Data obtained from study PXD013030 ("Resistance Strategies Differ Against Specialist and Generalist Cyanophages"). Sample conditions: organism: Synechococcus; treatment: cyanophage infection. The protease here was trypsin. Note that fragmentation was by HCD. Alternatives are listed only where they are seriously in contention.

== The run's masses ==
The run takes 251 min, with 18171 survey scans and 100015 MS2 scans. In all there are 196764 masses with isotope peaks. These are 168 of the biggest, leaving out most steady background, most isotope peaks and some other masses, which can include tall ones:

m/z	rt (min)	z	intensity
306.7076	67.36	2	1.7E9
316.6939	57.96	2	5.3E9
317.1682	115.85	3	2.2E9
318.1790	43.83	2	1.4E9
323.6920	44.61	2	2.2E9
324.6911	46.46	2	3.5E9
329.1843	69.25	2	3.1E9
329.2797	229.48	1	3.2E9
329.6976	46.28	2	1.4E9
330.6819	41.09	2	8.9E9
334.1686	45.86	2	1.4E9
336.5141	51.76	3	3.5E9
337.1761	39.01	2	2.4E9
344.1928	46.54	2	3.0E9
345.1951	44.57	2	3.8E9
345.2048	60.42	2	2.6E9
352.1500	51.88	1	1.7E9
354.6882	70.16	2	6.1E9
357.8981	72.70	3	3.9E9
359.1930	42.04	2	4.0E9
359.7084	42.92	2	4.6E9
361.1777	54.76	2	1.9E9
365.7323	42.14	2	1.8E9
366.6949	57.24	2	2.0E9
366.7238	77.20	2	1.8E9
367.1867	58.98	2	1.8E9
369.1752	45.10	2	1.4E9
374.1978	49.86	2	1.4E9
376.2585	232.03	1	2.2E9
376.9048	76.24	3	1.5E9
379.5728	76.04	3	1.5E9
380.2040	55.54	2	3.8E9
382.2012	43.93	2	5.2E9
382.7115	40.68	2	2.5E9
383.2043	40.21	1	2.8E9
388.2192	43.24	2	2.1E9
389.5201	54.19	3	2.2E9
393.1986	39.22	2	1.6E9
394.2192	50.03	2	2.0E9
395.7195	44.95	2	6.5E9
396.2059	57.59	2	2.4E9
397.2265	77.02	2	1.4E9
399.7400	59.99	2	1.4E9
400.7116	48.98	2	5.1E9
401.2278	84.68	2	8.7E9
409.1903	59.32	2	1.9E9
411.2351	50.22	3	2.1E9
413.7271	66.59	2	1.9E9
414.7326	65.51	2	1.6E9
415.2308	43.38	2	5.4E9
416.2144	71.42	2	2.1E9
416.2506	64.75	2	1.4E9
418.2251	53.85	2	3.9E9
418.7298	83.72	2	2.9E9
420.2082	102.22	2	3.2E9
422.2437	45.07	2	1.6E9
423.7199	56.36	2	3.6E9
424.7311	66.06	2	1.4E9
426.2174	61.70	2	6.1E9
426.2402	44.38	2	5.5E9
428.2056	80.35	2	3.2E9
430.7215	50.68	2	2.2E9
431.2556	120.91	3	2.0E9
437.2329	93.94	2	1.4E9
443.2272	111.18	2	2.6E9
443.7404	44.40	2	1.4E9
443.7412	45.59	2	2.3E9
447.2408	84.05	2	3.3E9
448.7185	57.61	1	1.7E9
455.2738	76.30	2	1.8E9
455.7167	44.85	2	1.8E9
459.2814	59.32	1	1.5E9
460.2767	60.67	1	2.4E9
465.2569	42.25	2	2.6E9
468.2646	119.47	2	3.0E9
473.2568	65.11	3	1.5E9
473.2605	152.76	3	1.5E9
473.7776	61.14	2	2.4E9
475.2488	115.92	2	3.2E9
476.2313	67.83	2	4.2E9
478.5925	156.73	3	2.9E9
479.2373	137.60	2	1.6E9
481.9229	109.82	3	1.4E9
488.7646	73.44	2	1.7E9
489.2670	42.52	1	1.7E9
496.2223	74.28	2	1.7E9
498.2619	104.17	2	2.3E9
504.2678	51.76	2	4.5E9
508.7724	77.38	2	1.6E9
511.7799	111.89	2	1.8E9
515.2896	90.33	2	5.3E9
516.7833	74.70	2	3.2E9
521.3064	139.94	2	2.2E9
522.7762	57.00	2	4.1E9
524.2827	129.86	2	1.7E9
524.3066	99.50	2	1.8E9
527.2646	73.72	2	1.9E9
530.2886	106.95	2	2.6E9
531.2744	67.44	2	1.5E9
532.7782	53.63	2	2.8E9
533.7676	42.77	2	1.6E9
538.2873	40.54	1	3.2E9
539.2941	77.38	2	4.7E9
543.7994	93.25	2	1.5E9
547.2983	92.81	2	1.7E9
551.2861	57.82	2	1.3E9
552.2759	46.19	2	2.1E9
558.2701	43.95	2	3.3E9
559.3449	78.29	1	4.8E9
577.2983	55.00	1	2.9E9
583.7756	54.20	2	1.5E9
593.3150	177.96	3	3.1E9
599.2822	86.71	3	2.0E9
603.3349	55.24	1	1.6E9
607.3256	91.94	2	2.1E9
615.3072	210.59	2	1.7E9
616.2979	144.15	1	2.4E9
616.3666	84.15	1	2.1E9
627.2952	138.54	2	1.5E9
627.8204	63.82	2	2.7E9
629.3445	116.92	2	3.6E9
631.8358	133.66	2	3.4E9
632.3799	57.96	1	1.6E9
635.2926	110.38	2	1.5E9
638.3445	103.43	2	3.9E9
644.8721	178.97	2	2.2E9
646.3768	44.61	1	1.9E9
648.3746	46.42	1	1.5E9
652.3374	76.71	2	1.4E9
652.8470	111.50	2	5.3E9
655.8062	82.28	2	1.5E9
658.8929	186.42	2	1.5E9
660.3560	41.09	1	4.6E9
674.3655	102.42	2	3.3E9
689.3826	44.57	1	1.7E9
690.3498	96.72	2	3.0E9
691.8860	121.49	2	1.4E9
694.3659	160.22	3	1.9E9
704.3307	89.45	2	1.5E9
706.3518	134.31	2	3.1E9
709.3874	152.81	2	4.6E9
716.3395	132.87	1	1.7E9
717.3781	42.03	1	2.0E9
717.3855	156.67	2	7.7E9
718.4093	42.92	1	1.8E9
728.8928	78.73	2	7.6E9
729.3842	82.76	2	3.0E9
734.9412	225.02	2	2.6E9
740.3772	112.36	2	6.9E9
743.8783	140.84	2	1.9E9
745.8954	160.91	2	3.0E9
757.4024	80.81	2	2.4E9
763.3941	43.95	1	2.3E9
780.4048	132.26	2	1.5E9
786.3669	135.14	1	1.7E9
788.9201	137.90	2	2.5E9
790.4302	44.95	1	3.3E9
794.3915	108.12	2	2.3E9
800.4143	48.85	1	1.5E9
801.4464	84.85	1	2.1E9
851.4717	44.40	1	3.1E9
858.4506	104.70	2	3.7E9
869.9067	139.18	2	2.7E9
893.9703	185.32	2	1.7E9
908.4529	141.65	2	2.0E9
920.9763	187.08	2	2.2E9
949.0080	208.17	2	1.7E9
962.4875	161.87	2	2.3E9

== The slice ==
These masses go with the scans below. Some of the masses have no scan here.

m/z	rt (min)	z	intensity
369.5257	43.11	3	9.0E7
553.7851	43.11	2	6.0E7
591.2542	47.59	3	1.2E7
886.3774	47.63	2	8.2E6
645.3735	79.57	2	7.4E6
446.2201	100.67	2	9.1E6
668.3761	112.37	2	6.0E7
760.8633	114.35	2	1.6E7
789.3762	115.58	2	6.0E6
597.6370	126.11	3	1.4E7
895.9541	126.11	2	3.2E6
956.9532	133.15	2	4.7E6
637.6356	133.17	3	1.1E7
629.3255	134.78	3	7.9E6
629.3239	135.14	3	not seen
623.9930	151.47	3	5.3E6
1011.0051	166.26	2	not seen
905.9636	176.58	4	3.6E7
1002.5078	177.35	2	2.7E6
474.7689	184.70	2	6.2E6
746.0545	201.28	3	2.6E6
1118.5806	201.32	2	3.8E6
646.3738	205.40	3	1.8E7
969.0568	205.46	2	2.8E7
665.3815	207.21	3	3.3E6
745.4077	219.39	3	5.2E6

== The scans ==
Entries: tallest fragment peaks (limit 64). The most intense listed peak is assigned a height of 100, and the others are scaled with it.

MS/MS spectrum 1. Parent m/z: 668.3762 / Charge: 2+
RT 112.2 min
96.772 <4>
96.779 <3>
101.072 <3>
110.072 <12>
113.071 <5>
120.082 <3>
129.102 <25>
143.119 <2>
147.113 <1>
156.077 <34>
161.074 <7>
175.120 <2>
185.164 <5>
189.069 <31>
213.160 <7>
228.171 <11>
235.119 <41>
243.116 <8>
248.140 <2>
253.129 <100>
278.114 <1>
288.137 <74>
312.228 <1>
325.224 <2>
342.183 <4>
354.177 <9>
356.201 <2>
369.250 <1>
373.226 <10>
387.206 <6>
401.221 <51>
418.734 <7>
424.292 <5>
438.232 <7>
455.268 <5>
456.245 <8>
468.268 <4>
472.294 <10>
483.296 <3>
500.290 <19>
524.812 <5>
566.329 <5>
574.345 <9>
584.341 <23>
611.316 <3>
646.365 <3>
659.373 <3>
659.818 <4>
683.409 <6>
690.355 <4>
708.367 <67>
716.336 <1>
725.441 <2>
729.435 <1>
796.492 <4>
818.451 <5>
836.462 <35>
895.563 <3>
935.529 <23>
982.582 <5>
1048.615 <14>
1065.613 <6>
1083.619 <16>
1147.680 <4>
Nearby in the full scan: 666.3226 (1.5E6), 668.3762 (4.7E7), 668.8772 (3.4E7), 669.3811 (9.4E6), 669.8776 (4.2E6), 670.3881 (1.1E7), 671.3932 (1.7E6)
Best candidate: not identified

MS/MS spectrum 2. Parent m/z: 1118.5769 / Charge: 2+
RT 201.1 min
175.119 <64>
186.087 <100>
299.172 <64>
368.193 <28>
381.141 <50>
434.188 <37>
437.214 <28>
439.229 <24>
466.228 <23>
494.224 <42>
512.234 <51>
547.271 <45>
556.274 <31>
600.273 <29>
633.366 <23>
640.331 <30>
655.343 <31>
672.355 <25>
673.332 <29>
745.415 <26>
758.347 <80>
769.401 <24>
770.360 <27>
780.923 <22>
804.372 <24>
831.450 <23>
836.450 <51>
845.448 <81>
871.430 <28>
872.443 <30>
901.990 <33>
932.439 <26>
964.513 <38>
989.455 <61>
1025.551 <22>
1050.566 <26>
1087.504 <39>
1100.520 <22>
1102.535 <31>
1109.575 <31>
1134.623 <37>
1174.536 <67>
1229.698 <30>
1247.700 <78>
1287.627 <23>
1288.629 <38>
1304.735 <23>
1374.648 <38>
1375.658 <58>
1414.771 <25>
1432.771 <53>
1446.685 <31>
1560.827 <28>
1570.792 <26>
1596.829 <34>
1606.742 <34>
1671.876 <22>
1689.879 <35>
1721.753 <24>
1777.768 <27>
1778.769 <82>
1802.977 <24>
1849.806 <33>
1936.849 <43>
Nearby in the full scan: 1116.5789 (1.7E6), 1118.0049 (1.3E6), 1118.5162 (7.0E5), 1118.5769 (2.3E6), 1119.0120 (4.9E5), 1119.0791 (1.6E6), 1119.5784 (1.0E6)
Best candidate: EGPDLKPVQGLLGGAGAELVDGGS
Match confidence: 99%
Fragment assignments:
  186.087 internal-QG
  845.448 b18^2
  1247.700 b12
  299.172 internal-QGL
  989.455 y12
  1432.771 b15
  512.234 b5
  836.450 b8
  381.141 b4-H2O
  547.271 y6
  494.224 b5-H2O
  964.513 b9
  1134.623 b11
  434.188 y5
  1689.879 b18
  1596.829 y18
  901.990 b19^2
  1109.575 precursor-H2O^2
  1102.535 y13
  1229.698 b12-H2O
  640.331 b6
  1560.827 b17
  932.439 y11
  745.415 b16^2
  1414.771 b15-H2O
  804.372 y9
  1802.977 b19
  1304.735 b13
  1025.551 y22^2
  1671.876 b18-H2O
  780.923 b17^2

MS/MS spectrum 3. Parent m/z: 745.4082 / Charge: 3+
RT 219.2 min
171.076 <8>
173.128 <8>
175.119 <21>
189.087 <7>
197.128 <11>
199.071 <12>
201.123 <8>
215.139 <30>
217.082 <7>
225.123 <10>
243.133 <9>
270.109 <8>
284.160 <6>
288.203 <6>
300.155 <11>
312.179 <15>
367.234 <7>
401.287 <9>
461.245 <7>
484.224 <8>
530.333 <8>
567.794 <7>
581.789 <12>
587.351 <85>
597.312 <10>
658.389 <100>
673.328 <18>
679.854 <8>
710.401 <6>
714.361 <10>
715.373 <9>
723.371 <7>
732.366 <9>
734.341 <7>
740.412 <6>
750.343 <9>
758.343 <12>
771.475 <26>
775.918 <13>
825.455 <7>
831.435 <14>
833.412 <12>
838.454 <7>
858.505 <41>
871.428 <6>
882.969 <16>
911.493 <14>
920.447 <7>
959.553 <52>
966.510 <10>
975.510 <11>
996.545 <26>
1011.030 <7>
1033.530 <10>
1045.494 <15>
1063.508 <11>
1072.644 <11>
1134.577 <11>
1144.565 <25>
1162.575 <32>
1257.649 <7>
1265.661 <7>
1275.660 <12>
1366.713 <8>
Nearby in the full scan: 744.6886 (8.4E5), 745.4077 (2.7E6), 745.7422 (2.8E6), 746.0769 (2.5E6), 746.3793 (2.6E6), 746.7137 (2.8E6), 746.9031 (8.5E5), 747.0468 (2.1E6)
Best candidate: ELGLGPTHEEVITSLAGELLR
Match confidence: 99%
Fragment assignments:
  658.389 y6
  587.351 y5
  959.553 y9
  858.505 y8
  1162.575 b11
  215.139 a2
  771.475 y7
  996.545 y19^2
  1144.565 b11-H2O
  175.119 y1
  1045.494 b10-H2O
  911.493 y17^2
  581.789 b11^2
  1275.660 b12
  1134.577 a11
  1063.508 b10
  1072.644 y10
  300.155 b3
  225.123 b2-H2O
  732.366 b14^2
  243.133 b2
  401.287 y3
  173.128 internal-SL-CO
  679.854 b13-H2O^2
  171.076 internal-TS-H2O
  201.123 internal-SL
  530.333 y4
  723.371 b14-H2O^2
  189.087 internal-TS
  1257.649 b12-H2O
  825.455 y15-H2O^2
  288.203 y2

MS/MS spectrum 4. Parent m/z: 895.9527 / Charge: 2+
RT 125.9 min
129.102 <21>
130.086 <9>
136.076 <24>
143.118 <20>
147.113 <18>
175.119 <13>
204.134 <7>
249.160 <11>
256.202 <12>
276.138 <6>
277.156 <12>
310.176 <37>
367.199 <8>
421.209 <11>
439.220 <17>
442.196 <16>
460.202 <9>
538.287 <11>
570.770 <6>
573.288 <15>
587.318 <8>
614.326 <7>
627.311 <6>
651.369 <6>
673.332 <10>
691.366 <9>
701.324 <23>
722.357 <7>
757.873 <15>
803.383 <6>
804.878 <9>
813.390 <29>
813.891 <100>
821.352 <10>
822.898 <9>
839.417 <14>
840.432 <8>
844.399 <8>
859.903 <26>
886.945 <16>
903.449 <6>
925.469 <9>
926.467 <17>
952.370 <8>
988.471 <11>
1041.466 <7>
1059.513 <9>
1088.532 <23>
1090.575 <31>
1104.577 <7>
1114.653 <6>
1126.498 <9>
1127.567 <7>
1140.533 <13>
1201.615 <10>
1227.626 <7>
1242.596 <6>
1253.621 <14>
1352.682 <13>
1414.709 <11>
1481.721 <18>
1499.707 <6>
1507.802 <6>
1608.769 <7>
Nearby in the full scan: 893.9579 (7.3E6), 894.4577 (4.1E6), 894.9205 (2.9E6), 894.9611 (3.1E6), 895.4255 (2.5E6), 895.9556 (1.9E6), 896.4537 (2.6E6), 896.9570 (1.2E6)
Best candidate: IYATDHPDQVLVEYK
Match confidence: 99%
Fragment assignments:
  813.891 b14-H2O^2
  310.176 y2
  1090.575 y9
  136.076 immonium Y
  701.324 b6
  129.102 y1-H2O
  147.113 y1
  1481.721 b13
  439.220 y3
  886.945 precursor-H2O^2
  757.873 y13^2
  1253.621 b11
  839.417 y14^2
  1140.533 b10
  1352.682 b12
  277.156 b2
  249.160 a2
  421.209 y3-H2O
  538.287 y4
  673.332 a6
  130.086 y1-NH3
  822.898 b14^2
  614.326 y10^2
  1227.626 y10
  722.357 y12^2
  1041.466 b9
  651.369 y5
  570.770 b10^2
  627.311 b11^2

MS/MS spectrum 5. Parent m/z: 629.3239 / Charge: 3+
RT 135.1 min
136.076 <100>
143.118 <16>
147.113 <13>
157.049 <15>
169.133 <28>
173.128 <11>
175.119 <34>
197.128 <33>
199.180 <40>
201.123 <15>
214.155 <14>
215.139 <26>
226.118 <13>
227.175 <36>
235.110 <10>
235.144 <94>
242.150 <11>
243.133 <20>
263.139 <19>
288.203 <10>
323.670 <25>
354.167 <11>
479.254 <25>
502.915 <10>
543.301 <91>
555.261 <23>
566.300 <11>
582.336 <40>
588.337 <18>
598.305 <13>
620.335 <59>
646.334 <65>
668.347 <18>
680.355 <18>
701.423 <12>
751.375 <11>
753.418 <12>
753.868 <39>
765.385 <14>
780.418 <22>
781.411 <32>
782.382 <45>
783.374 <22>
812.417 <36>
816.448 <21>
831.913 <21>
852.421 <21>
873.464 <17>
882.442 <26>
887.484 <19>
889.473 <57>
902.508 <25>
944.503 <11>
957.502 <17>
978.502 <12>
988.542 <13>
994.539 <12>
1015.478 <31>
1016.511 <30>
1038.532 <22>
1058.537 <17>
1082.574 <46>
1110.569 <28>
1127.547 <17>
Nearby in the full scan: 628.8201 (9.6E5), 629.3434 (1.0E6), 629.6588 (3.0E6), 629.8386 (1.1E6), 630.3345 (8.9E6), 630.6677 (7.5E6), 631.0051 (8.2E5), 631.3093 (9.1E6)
Best candidate: YVTVDLHNAGGIPQVM[Oxidation]R
Match confidence: 99%
Fragment assignments:
  136.076 immonium Y
  235.144 a2
  646.334 y5
  582.336 y5-CH4SO
  812.417 y15^2
  175.119 y1
  323.670 y5^2
  780.418 y15-CH4SO^2
  816.448 y7
  263.139 b2
  1127.547 b11
  873.464 y8
  1058.537 y10
  598.305 y11^2
  994.539 y10-CH4SO
  566.300 y11-CH4SO^2
  944.503 y9

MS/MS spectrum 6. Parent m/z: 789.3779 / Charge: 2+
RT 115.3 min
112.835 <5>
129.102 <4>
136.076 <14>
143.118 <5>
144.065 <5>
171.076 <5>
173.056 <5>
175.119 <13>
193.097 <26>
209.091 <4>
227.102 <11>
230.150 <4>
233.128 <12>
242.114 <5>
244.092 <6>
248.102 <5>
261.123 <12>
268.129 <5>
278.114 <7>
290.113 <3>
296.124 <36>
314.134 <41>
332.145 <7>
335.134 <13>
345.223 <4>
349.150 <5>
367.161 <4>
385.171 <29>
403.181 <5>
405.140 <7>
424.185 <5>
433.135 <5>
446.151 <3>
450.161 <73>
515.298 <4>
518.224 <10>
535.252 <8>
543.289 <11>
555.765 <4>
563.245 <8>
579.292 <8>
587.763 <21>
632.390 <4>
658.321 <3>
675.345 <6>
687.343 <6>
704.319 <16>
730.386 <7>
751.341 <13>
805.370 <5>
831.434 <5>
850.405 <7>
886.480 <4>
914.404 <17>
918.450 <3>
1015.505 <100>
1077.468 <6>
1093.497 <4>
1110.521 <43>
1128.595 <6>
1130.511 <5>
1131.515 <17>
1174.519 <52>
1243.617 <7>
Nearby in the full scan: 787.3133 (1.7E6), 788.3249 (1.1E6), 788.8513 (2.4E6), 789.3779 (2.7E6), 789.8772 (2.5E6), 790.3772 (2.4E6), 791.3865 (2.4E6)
Best candidate: [Carbamidomethyl]-YNDIPLTPSESER
Match confidence: 70%
Runners-up: anything else (30%)
Fragment assignments:
  1015.505 y9
  450.161 b3
  314.134 internal-PSE
  296.124 internal-PSE-H2O
  193.097 a1
  704.319 y6
  136.076 immonium Y
  335.134 b2
  175.119 y1
  535.252 a4
  563.245 b4
  1243.617 y11
  1128.595 y10
  433.135 b3-NH3
  805.370 y7
  918.450 y8

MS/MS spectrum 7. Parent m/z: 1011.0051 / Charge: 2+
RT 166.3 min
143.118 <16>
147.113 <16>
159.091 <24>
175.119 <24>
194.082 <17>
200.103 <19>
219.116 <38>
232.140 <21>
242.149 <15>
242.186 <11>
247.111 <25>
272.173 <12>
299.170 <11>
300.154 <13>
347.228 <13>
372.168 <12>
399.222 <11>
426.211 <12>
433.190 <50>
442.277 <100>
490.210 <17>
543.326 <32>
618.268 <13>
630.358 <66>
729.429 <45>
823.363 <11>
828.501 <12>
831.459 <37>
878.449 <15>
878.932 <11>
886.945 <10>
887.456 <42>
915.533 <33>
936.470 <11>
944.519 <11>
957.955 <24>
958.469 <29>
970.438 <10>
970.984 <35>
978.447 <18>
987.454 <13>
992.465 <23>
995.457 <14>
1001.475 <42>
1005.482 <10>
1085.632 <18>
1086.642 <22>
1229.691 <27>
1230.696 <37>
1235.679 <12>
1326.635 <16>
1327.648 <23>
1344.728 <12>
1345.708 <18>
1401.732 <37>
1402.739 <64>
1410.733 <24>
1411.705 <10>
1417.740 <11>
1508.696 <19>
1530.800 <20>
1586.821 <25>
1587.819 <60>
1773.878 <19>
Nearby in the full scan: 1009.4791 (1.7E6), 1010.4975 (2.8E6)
Best candidate: M[Oxidation]VWGQGDGSGLSVVSTPLGR selected as M+2
Match confidence: 99%
Fragment assignments:
  442.277 y4
  630.358 y6
  1402.739 y15 M+1
  1587.819 y17 M+1
  433.190 b3
  729.429 y7
  1001.475 precursor-NH3^2
  219.116 a2
  1401.732 y15
  1230.696 y13 M+1
  915.533 y9
  543.326 y5
  1229.691 y13
  247.111 b2
  1586.821 y17
  159.091 immonium W
  175.119 y1
  1086.642 y11 M+1
  232.140 y2
  1085.632 y11
  490.210 b4
  878.449 y18-NH3^2
  618.268 b5
  372.168 internal-WGQ
  426.211 b4-CH4SO
  1344.728 y14
  828.501 y8
  936.470 y19^2
  399.222 internal-STPL
  886.945 y18^2

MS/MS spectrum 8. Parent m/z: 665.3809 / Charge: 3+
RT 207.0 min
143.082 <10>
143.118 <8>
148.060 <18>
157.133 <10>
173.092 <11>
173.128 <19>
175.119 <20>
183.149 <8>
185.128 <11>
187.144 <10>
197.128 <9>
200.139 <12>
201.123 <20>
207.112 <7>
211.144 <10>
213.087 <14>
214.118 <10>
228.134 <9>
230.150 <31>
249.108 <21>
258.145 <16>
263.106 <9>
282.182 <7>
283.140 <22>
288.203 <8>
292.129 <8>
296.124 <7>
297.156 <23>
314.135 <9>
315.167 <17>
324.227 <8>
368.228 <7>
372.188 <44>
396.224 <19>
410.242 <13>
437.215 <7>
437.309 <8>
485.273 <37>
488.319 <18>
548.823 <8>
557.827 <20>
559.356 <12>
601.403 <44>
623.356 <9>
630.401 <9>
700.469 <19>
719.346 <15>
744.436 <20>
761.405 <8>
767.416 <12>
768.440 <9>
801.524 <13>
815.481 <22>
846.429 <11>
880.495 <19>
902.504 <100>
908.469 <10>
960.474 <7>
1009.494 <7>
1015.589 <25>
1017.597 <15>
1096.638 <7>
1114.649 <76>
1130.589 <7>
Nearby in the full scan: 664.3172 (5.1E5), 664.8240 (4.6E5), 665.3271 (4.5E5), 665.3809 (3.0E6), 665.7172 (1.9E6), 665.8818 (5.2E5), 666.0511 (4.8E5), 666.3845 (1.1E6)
Best candidate: [Carbamidomethyl]-SINLPANLPDTTVITVLR
Match confidence: 70%
Runners-up: anything else (30%)
Fragment assignments:
  1114.649 y10
  601.403 y5
  372.188 b3
  485.273 b4
  230.150 a2
  283.140 internal-PAN
  175.119 y1
  557.827 y10^2
  396.224 internal-NLPA
  880.495 b8
  700.469 y6
  488.319 y4
  258.145 b2
  1017.597 y9
  801.524 y7
  314.135 internal-PDT
  288.203 y2
  548.823 y10-H2O^2
  1096.638 y10-H2O
  296.124 internal-PDT-H2O
  282.182 internal-LPA

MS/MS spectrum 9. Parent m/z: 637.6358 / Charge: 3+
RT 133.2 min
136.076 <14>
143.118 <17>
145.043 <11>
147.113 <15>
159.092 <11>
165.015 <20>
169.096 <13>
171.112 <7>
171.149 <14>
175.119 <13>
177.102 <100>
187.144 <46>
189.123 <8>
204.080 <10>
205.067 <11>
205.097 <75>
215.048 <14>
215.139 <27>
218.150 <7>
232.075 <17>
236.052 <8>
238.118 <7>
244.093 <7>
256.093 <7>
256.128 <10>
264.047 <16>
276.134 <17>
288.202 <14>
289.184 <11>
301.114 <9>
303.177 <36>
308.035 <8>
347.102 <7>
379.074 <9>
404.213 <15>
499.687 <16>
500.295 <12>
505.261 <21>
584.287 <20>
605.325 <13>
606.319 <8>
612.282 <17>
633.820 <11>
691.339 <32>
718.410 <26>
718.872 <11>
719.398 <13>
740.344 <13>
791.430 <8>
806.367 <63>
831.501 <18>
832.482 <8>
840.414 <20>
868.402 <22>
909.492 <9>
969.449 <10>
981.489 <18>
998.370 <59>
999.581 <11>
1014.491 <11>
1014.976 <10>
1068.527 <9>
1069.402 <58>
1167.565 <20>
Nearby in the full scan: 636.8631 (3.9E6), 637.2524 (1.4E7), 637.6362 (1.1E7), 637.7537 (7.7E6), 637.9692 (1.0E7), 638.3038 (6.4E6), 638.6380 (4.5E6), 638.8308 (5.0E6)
Best candidate: AC[Carbamidomethyl]DQGLVWLQQGHDQR
Match confidence: 99%
Fragment assignments:
  303.177 y2
  868.402 y7
  840.414 y14^2
  1167.565 y9
  584.287 y9^2
  981.489 y8
  232.075 b2
  612.282 y5
  740.344 y6
  175.119 y1
  718.872 y12^2
  633.820 y10^2
  159.092 immonium W
  204.080 a2
  301.114 internal-DQG
  347.102 b3

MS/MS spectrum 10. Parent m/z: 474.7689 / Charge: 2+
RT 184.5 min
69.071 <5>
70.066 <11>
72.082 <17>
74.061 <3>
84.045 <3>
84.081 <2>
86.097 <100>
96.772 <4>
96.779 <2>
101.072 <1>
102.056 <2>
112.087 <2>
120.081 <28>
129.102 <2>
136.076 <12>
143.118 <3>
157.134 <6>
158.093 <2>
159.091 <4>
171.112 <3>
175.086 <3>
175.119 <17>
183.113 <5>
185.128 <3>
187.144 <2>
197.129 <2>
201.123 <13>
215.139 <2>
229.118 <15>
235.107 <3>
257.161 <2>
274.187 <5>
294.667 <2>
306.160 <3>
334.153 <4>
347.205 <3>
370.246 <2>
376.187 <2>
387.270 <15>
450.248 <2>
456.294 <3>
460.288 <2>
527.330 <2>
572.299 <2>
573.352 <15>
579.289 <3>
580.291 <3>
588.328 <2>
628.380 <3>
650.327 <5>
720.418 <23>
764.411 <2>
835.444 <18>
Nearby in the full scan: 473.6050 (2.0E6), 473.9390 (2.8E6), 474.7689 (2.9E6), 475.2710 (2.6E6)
Best candidate: IDFWLVR
Match confidence: 99%
Fragment assignments:
  86.097 immonium L/I
  120.081 immonium F
  720.418 y5
  835.444 y6
  175.119 y1
  72.082 immonium V
  387.270 y3
  229.118 b2
  573.352 y4
  201.123 a2
  274.187 y2
  334.153 internal-FW
  159.091 immonium W
  306.160 internal-FW-CO
  376.187 b3
  158.093 y1-NH3
  112.087 immonium R-NH3
  370.246 y3-NH3
  257.161 y2-NH3

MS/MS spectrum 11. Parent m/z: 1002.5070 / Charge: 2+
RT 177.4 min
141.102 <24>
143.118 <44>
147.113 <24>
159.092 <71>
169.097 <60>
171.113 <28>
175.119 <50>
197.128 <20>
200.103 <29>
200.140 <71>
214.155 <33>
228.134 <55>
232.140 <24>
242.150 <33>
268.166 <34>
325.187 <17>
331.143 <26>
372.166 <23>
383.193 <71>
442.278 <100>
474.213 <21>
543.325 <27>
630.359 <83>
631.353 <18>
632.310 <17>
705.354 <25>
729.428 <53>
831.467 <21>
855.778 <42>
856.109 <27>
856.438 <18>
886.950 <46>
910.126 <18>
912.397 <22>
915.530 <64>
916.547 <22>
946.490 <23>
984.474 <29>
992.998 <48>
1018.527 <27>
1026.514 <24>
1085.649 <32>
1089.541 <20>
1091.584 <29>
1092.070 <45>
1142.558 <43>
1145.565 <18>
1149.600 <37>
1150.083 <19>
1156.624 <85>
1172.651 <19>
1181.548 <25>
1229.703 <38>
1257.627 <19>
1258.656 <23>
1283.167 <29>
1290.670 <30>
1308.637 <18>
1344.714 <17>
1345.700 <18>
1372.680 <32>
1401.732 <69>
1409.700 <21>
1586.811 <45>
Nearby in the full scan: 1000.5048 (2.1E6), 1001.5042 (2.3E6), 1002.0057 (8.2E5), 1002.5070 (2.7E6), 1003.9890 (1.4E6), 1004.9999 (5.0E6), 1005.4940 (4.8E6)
Best candidate: MVWGQGDGSGLSVVSTPLGR selected as M+1
Match confidence: 99%
Fragment assignments:
  442.278 y4
  630.359 y6
  159.092 immonium W
  1401.732 y15
  915.530 y9
  729.428 y7
  175.119 y1
  992.998 precursor-H2O^2
  886.950 y18^2
  1586.811 y17
  1229.703 y13
  268.166 internal-PLG
  543.325 y5
  232.140 y2
  372.166 internal-WGQ
  474.213 b4
  1172.651 y12
  1344.714 y14

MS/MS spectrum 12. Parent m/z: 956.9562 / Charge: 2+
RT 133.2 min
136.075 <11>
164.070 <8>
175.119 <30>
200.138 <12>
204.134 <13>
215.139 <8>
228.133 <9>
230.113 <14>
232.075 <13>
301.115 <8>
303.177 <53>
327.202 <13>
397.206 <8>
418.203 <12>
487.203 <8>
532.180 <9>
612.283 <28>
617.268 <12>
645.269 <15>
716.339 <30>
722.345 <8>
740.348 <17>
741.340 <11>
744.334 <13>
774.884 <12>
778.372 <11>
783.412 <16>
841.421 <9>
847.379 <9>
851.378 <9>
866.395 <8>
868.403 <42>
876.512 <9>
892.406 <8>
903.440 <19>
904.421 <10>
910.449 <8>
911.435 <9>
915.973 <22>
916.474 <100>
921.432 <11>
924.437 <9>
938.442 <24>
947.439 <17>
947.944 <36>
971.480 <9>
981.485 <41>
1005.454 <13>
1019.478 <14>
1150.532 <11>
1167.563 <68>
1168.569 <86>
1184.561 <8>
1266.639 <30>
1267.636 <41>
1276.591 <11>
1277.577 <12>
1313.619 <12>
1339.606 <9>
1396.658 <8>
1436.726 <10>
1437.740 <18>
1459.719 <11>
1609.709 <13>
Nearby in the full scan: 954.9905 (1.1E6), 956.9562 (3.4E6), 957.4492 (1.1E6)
Best candidate: AC[Carbamidomethyl]DQGLVWLQQGHDQR selected as M+2
Match confidence: 99%
Fragment assignments:
  1168.569 y9 M+1
  1167.563 y9
  303.177 y2
  868.403 y7
  981.485 y8
  1267.636 y10 M+1
  947.944 precursor-NH3^2 M+1
  1266.639 y10
  175.119 y1
  716.339 a7
  612.283 y5
  1437.740 y12 M+1
  740.348 y6
  947.439 precursor-NH3^2
  645.269 b6
  232.075 b2
  744.334 b7
  418.203 y3
  617.268 a6
  1150.532 y9-NH3
  1436.726 y12
  851.378 y7-NH3
  911.435 y15-H2O^2
  1339.606 b12-NH3
  532.180 b5
  301.115 internal-DQG

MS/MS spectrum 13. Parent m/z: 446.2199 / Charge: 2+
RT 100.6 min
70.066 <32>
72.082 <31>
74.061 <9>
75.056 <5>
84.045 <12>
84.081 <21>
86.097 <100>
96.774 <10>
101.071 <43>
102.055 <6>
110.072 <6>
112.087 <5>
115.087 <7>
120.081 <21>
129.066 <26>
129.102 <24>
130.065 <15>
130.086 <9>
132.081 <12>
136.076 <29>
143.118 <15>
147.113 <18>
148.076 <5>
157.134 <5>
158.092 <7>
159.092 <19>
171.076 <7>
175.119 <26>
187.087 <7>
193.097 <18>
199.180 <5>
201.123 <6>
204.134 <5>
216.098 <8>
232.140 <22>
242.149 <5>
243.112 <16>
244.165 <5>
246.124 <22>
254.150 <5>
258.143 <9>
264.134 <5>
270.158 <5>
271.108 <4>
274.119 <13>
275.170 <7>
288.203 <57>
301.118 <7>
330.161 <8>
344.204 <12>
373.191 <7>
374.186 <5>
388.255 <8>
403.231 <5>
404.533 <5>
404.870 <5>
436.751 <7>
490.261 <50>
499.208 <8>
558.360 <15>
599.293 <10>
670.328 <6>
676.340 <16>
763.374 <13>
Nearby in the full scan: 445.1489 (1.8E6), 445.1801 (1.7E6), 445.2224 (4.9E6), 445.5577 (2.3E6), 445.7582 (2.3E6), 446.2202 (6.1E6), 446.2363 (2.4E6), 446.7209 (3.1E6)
Best candidate: GASWSDLR
Match confidence: 99%
Fragment assignments:
  86.097 immonium L/I
  288.203 y2
  490.261 y4
  101.071 a2
  129.066 b2
  175.119 y1
  246.124 internal-SW-CO
  159.092 immonium W
  676.340 y5
  763.374 y6
  274.119 internal-SW
  330.161 y5-NH3^2
  216.098 b3
  158.092 y1-NH3
  403.231 y3
  112.087 immonium R-NH3

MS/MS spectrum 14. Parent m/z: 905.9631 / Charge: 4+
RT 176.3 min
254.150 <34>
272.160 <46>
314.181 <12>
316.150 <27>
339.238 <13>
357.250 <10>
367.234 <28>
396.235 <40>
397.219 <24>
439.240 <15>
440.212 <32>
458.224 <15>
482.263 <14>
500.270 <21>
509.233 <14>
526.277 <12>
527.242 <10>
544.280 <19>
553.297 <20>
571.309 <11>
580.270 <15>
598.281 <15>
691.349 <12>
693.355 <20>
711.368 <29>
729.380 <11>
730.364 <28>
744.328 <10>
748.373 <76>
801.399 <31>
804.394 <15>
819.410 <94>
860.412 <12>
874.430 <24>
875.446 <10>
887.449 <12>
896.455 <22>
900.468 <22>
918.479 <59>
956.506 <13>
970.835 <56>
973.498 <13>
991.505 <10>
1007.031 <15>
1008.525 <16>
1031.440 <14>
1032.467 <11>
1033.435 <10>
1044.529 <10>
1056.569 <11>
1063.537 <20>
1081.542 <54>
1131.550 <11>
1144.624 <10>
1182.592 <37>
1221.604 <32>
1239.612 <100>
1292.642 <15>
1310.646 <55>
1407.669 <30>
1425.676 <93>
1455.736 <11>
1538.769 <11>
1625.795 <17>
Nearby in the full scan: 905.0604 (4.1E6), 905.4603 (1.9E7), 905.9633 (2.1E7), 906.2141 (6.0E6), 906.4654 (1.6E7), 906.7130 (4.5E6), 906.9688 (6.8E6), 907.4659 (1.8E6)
Best candidate: GGPESVALPASEQSQAVTPVKVEEVDADLEDLK[Carbamidomethyl]R
Match confidence: 10%
Runners-up: GGPESVALPASEQSQAVTPVKVEEVDADLE[Carbamidomethyl]DLKR (5%); GGPESVALPASEQSQAVTPVKVEEVDAD[Carbamidomethyl]LEDLKR (5%); GGPESVALPASEQSQAVTPVKVEEVDADLED[Carbamidomethyl]LKR (5%); anything else (75%)
Localization is not certain.
Fragment assignments for the leading candidate:
  970.835 y26^3
  1310.646 b14
  711.368 b8
  693.355 b8-H2O
  1008.525 y27^3
  1007.031 y17^2
  598.281 b7
  580.270 b7-H2O
  509.233 b6-H2O
  956.506 y16^2
  571.309 y4-NH3
  1056.569 y18^2
  1538.769 y28-H2O^2
  1455.736 y26^2
  1131.550 y9
  527.242 b6

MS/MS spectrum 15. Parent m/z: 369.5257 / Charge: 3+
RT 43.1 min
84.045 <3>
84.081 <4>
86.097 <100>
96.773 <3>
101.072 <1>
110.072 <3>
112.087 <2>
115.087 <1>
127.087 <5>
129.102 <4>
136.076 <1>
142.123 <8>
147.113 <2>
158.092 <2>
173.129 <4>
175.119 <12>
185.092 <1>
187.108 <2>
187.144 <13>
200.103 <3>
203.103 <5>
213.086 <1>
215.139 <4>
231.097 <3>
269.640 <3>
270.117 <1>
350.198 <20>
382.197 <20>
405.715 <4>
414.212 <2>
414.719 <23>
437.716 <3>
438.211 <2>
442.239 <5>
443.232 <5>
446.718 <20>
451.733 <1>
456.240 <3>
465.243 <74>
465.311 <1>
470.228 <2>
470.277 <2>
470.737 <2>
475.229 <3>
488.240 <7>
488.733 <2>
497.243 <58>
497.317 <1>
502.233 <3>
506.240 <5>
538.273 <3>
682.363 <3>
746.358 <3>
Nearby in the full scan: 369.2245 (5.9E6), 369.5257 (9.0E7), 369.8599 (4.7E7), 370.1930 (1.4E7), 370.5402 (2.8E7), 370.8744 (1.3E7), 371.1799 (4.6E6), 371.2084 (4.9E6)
Best candidate: ITETRPM[Oxidation]SR
Match confidence: 99%
Fragment assignments:
  86.097 immonium L/I
  465.243 y8-CH4SO^2
  497.243 y8^2
  414.719 y7-CH4SO^2
  350.198 y6-CH4SO^2
  382.197 y6^2
  446.718 y7^2
  187.144 a2
  175.119 y1
  488.240 y8-H2O^2
  203.103 internal-TE-CO
  442.239 y4-CH4SO
  506.240 y4
  215.139 b2
  231.097 internal-TE
  437.716 y7-H2O^2
  84.045 immonium E-H2O
  746.358 y6-NH3
  488.733 y8-NH3^2
  158.092 y1-NH3
  112.087 immonium R-NH3
  414.212 b7-H2O^2
  213.086 internal-TE-H2O

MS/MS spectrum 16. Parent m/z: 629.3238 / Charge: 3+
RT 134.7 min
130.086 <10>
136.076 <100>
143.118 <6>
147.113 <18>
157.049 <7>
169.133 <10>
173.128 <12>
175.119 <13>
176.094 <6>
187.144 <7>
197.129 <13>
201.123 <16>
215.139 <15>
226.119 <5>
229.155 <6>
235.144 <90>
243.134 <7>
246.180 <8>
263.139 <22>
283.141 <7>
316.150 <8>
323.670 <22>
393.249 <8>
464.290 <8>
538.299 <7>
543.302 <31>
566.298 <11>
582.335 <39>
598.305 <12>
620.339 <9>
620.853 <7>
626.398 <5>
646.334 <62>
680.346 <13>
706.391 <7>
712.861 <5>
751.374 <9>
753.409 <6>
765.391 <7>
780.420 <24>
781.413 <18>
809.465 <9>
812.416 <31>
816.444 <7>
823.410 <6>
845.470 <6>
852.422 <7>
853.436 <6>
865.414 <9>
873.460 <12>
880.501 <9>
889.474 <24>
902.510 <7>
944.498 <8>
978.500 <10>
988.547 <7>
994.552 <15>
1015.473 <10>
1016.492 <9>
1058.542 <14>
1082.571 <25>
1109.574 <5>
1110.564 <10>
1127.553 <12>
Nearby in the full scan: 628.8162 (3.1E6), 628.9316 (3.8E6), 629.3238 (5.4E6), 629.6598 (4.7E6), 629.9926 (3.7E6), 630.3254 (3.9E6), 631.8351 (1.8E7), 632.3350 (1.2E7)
Same precursor as scan 5 and at about the same time. Recurring here: that scan's y5, y5^2, y7, y8, y9, y10, y11^2 and y15^2.
Best candidate: YVTVDLHNAGGIPQVM[Oxidation]R
Match confidence: 99%
Fragment assignments:
  136.076 immonium Y
  235.144 a2
  646.334 y5
  582.335 y5-CH4SO
  812.416 y15^2
  780.420 y15-CH4SO^2
  323.670 y5^2
  263.139 b2
  201.123 internal-VT
  1058.542 y10
  175.119 y1
  1127.553 b11
  173.128 internal-VT-CO
  598.305 y11^2
  873.460 y8
  880.501 y9-CH4SO
  809.465 y8-CH4SO
  316.150 internal-TVD
  944.498 y9
  816.444 y7
  853.436 y16-NH3^2
  226.119 internal-PQ

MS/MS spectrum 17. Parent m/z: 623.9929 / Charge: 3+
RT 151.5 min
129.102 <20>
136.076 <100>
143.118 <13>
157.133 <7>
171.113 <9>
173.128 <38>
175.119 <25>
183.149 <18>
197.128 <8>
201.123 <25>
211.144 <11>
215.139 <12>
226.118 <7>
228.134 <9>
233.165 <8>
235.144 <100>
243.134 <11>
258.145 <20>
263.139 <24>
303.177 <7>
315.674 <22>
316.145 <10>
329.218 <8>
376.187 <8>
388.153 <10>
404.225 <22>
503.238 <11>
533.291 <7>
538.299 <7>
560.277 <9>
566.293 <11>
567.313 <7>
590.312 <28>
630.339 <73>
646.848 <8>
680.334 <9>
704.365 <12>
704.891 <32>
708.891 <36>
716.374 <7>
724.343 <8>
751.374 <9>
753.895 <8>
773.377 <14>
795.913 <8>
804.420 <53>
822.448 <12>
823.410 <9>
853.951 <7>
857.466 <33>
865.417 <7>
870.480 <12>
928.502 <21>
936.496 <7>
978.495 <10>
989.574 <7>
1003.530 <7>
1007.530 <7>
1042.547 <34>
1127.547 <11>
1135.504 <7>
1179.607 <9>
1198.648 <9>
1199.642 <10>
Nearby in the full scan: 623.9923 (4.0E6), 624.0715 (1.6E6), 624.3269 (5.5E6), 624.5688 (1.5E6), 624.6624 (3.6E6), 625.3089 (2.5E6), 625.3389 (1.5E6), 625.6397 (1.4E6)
Relative to scan 16, this peptide measures about 15.99 Da lighter. Recurring here: scan 16's b2, b11 and y1. Moved by the same mass, divided by the ion's charge: scan 16's y5 to 630.339, y5^2 to 315.674, y8 to 857.466, y9 to 928.502, y10 to 1042.547.
Best candidate: YVTVDLHNAGGIPQVMR
Match confidence: 99%
Fragment assignments:
  235.144 a2
  136.076 immonium Y
  630.339 y5
  804.420 y15^2
  173.128 internal-VT-CO
  1042.547 y10
  857.466 y8
  590.312 y11^2
  175.119 y1
  201.123 internal-VT
  263.139 b2
  315.674 y5^2
  928.502 y9
  183.149 internal-IP-CO
  143.118 internal-GI-CO
  704.365 y13^2
  1127.547 b11
  211.144 internal-IP
  228.134 internal-QV
  1179.607 y11
  171.113 internal-GI
  560.277 b5-H2O
  795.913 y15-NH3^2
  646.848 y12^2
  753.895 y14^2
  226.118 internal-PQ
  853.951 y16^2
  533.291 y4

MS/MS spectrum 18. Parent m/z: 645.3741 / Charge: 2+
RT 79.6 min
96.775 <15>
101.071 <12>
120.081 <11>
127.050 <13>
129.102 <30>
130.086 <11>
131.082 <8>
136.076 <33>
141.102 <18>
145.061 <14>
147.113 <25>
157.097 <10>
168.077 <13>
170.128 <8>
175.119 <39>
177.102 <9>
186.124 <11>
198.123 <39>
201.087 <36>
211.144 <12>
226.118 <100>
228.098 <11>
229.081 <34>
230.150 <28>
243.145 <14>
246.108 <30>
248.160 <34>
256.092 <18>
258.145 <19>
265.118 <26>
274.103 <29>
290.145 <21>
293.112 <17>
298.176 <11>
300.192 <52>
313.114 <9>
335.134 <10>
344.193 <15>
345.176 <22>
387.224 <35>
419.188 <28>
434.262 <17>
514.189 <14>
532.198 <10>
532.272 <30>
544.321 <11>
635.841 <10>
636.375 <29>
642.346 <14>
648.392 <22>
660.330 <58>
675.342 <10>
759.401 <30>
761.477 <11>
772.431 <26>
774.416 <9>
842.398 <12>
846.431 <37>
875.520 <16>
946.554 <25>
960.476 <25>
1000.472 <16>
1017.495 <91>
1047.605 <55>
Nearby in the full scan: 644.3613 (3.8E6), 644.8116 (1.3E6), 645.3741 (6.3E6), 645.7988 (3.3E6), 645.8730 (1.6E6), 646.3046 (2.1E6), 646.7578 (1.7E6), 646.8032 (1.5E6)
Best candidate: [Carbamidomethyl]-GKTANITLSVTK
Match confidence: 50%
Runners-up: GK[Carbamidomethyl]TANITLSVTK (20%); anything else (30%)
Localization is not certain.
Fragment assignments for the leading candidate:
  226.118 b2-NH3
  1047.605 y10
  300.192 internal-LSV
  248.160 y2
  129.102 y1-H2O
  636.375 precursor-H2O^2
  230.150 y2-H2O
  147.113 y1
  946.554 y9
  648.392 y6
  434.262 y4
  875.520 y8
  344.193 b3
  243.145 b2
  130.086 y1-NH3
  761.477 y7

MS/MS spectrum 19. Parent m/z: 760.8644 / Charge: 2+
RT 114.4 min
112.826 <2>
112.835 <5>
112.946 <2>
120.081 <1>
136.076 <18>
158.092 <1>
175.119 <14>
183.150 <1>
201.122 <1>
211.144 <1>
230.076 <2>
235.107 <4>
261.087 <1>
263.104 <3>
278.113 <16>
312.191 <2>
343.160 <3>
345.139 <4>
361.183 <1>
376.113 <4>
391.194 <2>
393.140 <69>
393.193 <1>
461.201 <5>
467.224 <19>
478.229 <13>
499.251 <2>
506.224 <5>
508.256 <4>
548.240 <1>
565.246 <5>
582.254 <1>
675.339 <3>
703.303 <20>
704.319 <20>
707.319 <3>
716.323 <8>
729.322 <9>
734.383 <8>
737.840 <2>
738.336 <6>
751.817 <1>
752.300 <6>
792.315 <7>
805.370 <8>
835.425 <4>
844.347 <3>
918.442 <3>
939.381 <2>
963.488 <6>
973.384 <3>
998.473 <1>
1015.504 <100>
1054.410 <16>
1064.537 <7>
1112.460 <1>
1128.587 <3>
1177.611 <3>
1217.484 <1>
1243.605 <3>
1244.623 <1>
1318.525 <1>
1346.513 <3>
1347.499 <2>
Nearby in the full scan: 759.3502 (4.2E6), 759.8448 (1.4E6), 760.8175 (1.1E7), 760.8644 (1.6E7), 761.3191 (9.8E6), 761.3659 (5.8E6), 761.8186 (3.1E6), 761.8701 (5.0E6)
Best candidate: YNDIPLTPSESER
Match confidence: 98%
Fragment assignments:
  1015.504 y9
  393.140 b3
  704.319 y6
  136.076 immonium Y
  278.113 b2
  175.119 y1
  478.229 a4
  805.370 y7
  506.224 b4
  376.113 b3-NH3
  508.256 y9^2
  1243.605 y11
  1128.587 y10
  343.160 internal-NDI
  499.251 y9-H2O^2
  230.076 internal-ND
  391.194 y3
  312.191 internal-PLT
  183.150 internal-IP-CO
  998.473 y9-NH3
  211.144 internal-IP
  261.087 b2-NH3
  158.092 y1-NH3

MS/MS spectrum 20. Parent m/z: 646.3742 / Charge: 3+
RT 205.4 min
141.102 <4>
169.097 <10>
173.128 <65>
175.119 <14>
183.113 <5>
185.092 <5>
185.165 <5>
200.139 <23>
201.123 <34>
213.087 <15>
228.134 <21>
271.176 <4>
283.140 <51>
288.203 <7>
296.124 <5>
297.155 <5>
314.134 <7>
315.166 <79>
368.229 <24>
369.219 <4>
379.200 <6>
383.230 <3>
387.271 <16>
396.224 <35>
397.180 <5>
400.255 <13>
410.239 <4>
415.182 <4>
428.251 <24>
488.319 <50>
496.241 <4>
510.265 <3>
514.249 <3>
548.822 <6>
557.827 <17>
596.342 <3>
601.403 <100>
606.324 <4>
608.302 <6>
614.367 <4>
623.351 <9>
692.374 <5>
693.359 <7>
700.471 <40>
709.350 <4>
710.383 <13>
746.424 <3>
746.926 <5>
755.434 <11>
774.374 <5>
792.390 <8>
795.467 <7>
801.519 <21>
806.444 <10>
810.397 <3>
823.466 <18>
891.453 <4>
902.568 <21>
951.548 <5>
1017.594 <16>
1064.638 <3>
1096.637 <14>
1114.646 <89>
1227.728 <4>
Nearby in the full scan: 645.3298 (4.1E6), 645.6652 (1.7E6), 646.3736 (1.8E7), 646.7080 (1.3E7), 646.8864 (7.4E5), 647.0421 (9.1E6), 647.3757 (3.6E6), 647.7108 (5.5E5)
Best candidate: SINLPANLPDTTVITVLR
Match confidence: 99%
Fragment assignments:
  601.403 y5
  1114.646 y10
  315.166 b3
  173.128 a2
  283.140 internal-PAN
  488.319 y4
  700.471 y6
  396.224 internal-NLPA
  201.123 b2
  428.251 b4
  200.139 internal-IN-CO
  228.134 internal-IN
  902.568 y8
  801.519 y7
  823.466 b8
  557.827 y10^2
  387.271 y3
  1017.594 y9
  213.087 internal-PD
  175.119 y1
  1096.637 y10-H2O
  400.255 a4
  710.383 b7
  755.434 y14^2
  806.444 b8-NH3
  169.097 internal-PA
  288.203 y2
  314.134 internal-PDT
  795.467 a8
  693.359 b7-NH3
  548.822 y10-H2O^2
  608.302 internal-PANLPD
  183.113 b2-H2O
  185.092 internal-PD-CO
  746.926 y14-NH3^2
  297.155 b3-H2O
  296.124 internal-PDT-H2O
  692.374 b7-H2O
  141.102 internal-PA-CO
  410.239 b4-H2O
  1227.728 y11
  415.182 internal-PDTT
  271.176 y2-NH3
  614.367 y11^2
  596.342 b6
  746.424 y14-H2O^2
  514.249 internal-PDTTV

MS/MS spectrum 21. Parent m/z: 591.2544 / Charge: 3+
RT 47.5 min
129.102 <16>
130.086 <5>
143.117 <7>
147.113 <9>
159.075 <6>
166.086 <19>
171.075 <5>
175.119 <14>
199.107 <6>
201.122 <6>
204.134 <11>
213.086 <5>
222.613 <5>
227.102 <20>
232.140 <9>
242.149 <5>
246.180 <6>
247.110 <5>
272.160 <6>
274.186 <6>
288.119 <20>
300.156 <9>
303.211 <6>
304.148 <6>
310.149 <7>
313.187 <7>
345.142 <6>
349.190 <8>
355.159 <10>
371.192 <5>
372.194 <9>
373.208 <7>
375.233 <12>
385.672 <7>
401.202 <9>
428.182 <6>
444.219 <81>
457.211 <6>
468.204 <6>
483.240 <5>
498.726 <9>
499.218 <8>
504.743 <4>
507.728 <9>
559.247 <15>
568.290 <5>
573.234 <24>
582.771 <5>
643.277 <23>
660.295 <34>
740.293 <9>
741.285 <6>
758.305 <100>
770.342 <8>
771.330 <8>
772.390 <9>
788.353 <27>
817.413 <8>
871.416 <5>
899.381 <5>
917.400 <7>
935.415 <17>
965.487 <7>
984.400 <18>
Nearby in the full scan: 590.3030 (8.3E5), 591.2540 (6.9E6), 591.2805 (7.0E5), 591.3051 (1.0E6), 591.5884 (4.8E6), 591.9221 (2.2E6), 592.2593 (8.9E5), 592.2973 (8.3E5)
Best candidate: NRGEGEDPEQTDPDRG
Match confidence: 99%
Fragment assignments:
  758.305 b7
  444.219 y4
  660.295 y6
  788.353 y7
  643.277 b6
  227.102 internal-PE
  984.400 b9
  559.247 y5
  355.159 internal-PEQ
  507.728 y9^2
  232.140 y2
  740.293 b7-H2O
  498.726 y9-H2O^2
  499.218 y9-NH3^2
  770.342 y7-H2O
  771.330 y7-NH3
  917.400 y8
  385.672 y7-H2O^2
  457.211 b4
  199.107 internal-PE-CO
  428.182 b8^2
  741.285 b7-NH3
  345.142 internal-QTD
  222.613 y4^2
  213.086 internal-DP
  899.381 y8-H2O

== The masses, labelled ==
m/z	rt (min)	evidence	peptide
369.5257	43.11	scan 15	ITETRPM[Oxidation]SR
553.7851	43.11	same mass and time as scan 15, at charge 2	ITETRPM[Oxidation]SR
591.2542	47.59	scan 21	NRGEGEDPEQTDPDRG
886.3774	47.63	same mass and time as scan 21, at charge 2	NRGEGEDPEQTDPDRG
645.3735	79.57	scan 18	[Carbamidomethyl]-GKTANITLSVTK (only a guess)
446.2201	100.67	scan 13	GASWSDLR
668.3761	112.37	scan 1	unknown
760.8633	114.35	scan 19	YNDIPLTPSESER
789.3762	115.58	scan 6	[Carbamidomethyl]-YNDIPLTPSESER (uncertain)
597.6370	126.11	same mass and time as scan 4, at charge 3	IYATDHPDQVLVEYK
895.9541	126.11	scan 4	IYATDHPDQVLVEYK
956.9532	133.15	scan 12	AC[Carbamidomethyl]DQGLVWLQQGHDQR selected as M+2
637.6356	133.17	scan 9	AC[Carbamidomethyl]DQGLVWLQQGHDQR
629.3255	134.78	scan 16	YVTVDLHNAGGIPQVM[Oxidation]R
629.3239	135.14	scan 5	YVTVDLHNAGGIPQVM[Oxidation]R
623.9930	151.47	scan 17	YVTVDLHNAGGIPQVMR
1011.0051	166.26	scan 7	M[Oxidation]VWGQGDGSGLSVVSTPLGR selected as M+2
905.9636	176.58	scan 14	GGPESVALPASEQSQAVTPVKVEEVDADLEDLK[Carbamidomethyl]R (only a guess)
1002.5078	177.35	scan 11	MVWGQGDGSGLSVVSTPLGR selected as M+1
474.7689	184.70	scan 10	IDFWLVR
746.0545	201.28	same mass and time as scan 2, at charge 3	EGPDLKPVQGLLGGAGAELVDGGS
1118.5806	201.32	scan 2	EGPDLKPVQGLLGGAGAELVDGGS
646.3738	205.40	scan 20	SINLPANLPDTTVITVLR
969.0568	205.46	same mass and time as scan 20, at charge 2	SINLPANLPDTTVITVLR
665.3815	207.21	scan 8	[Carbamidomethyl]-SINLPANLPDTTVITVLR (uncertain)
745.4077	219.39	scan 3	ELGLGPTHEEVITSLAGELLR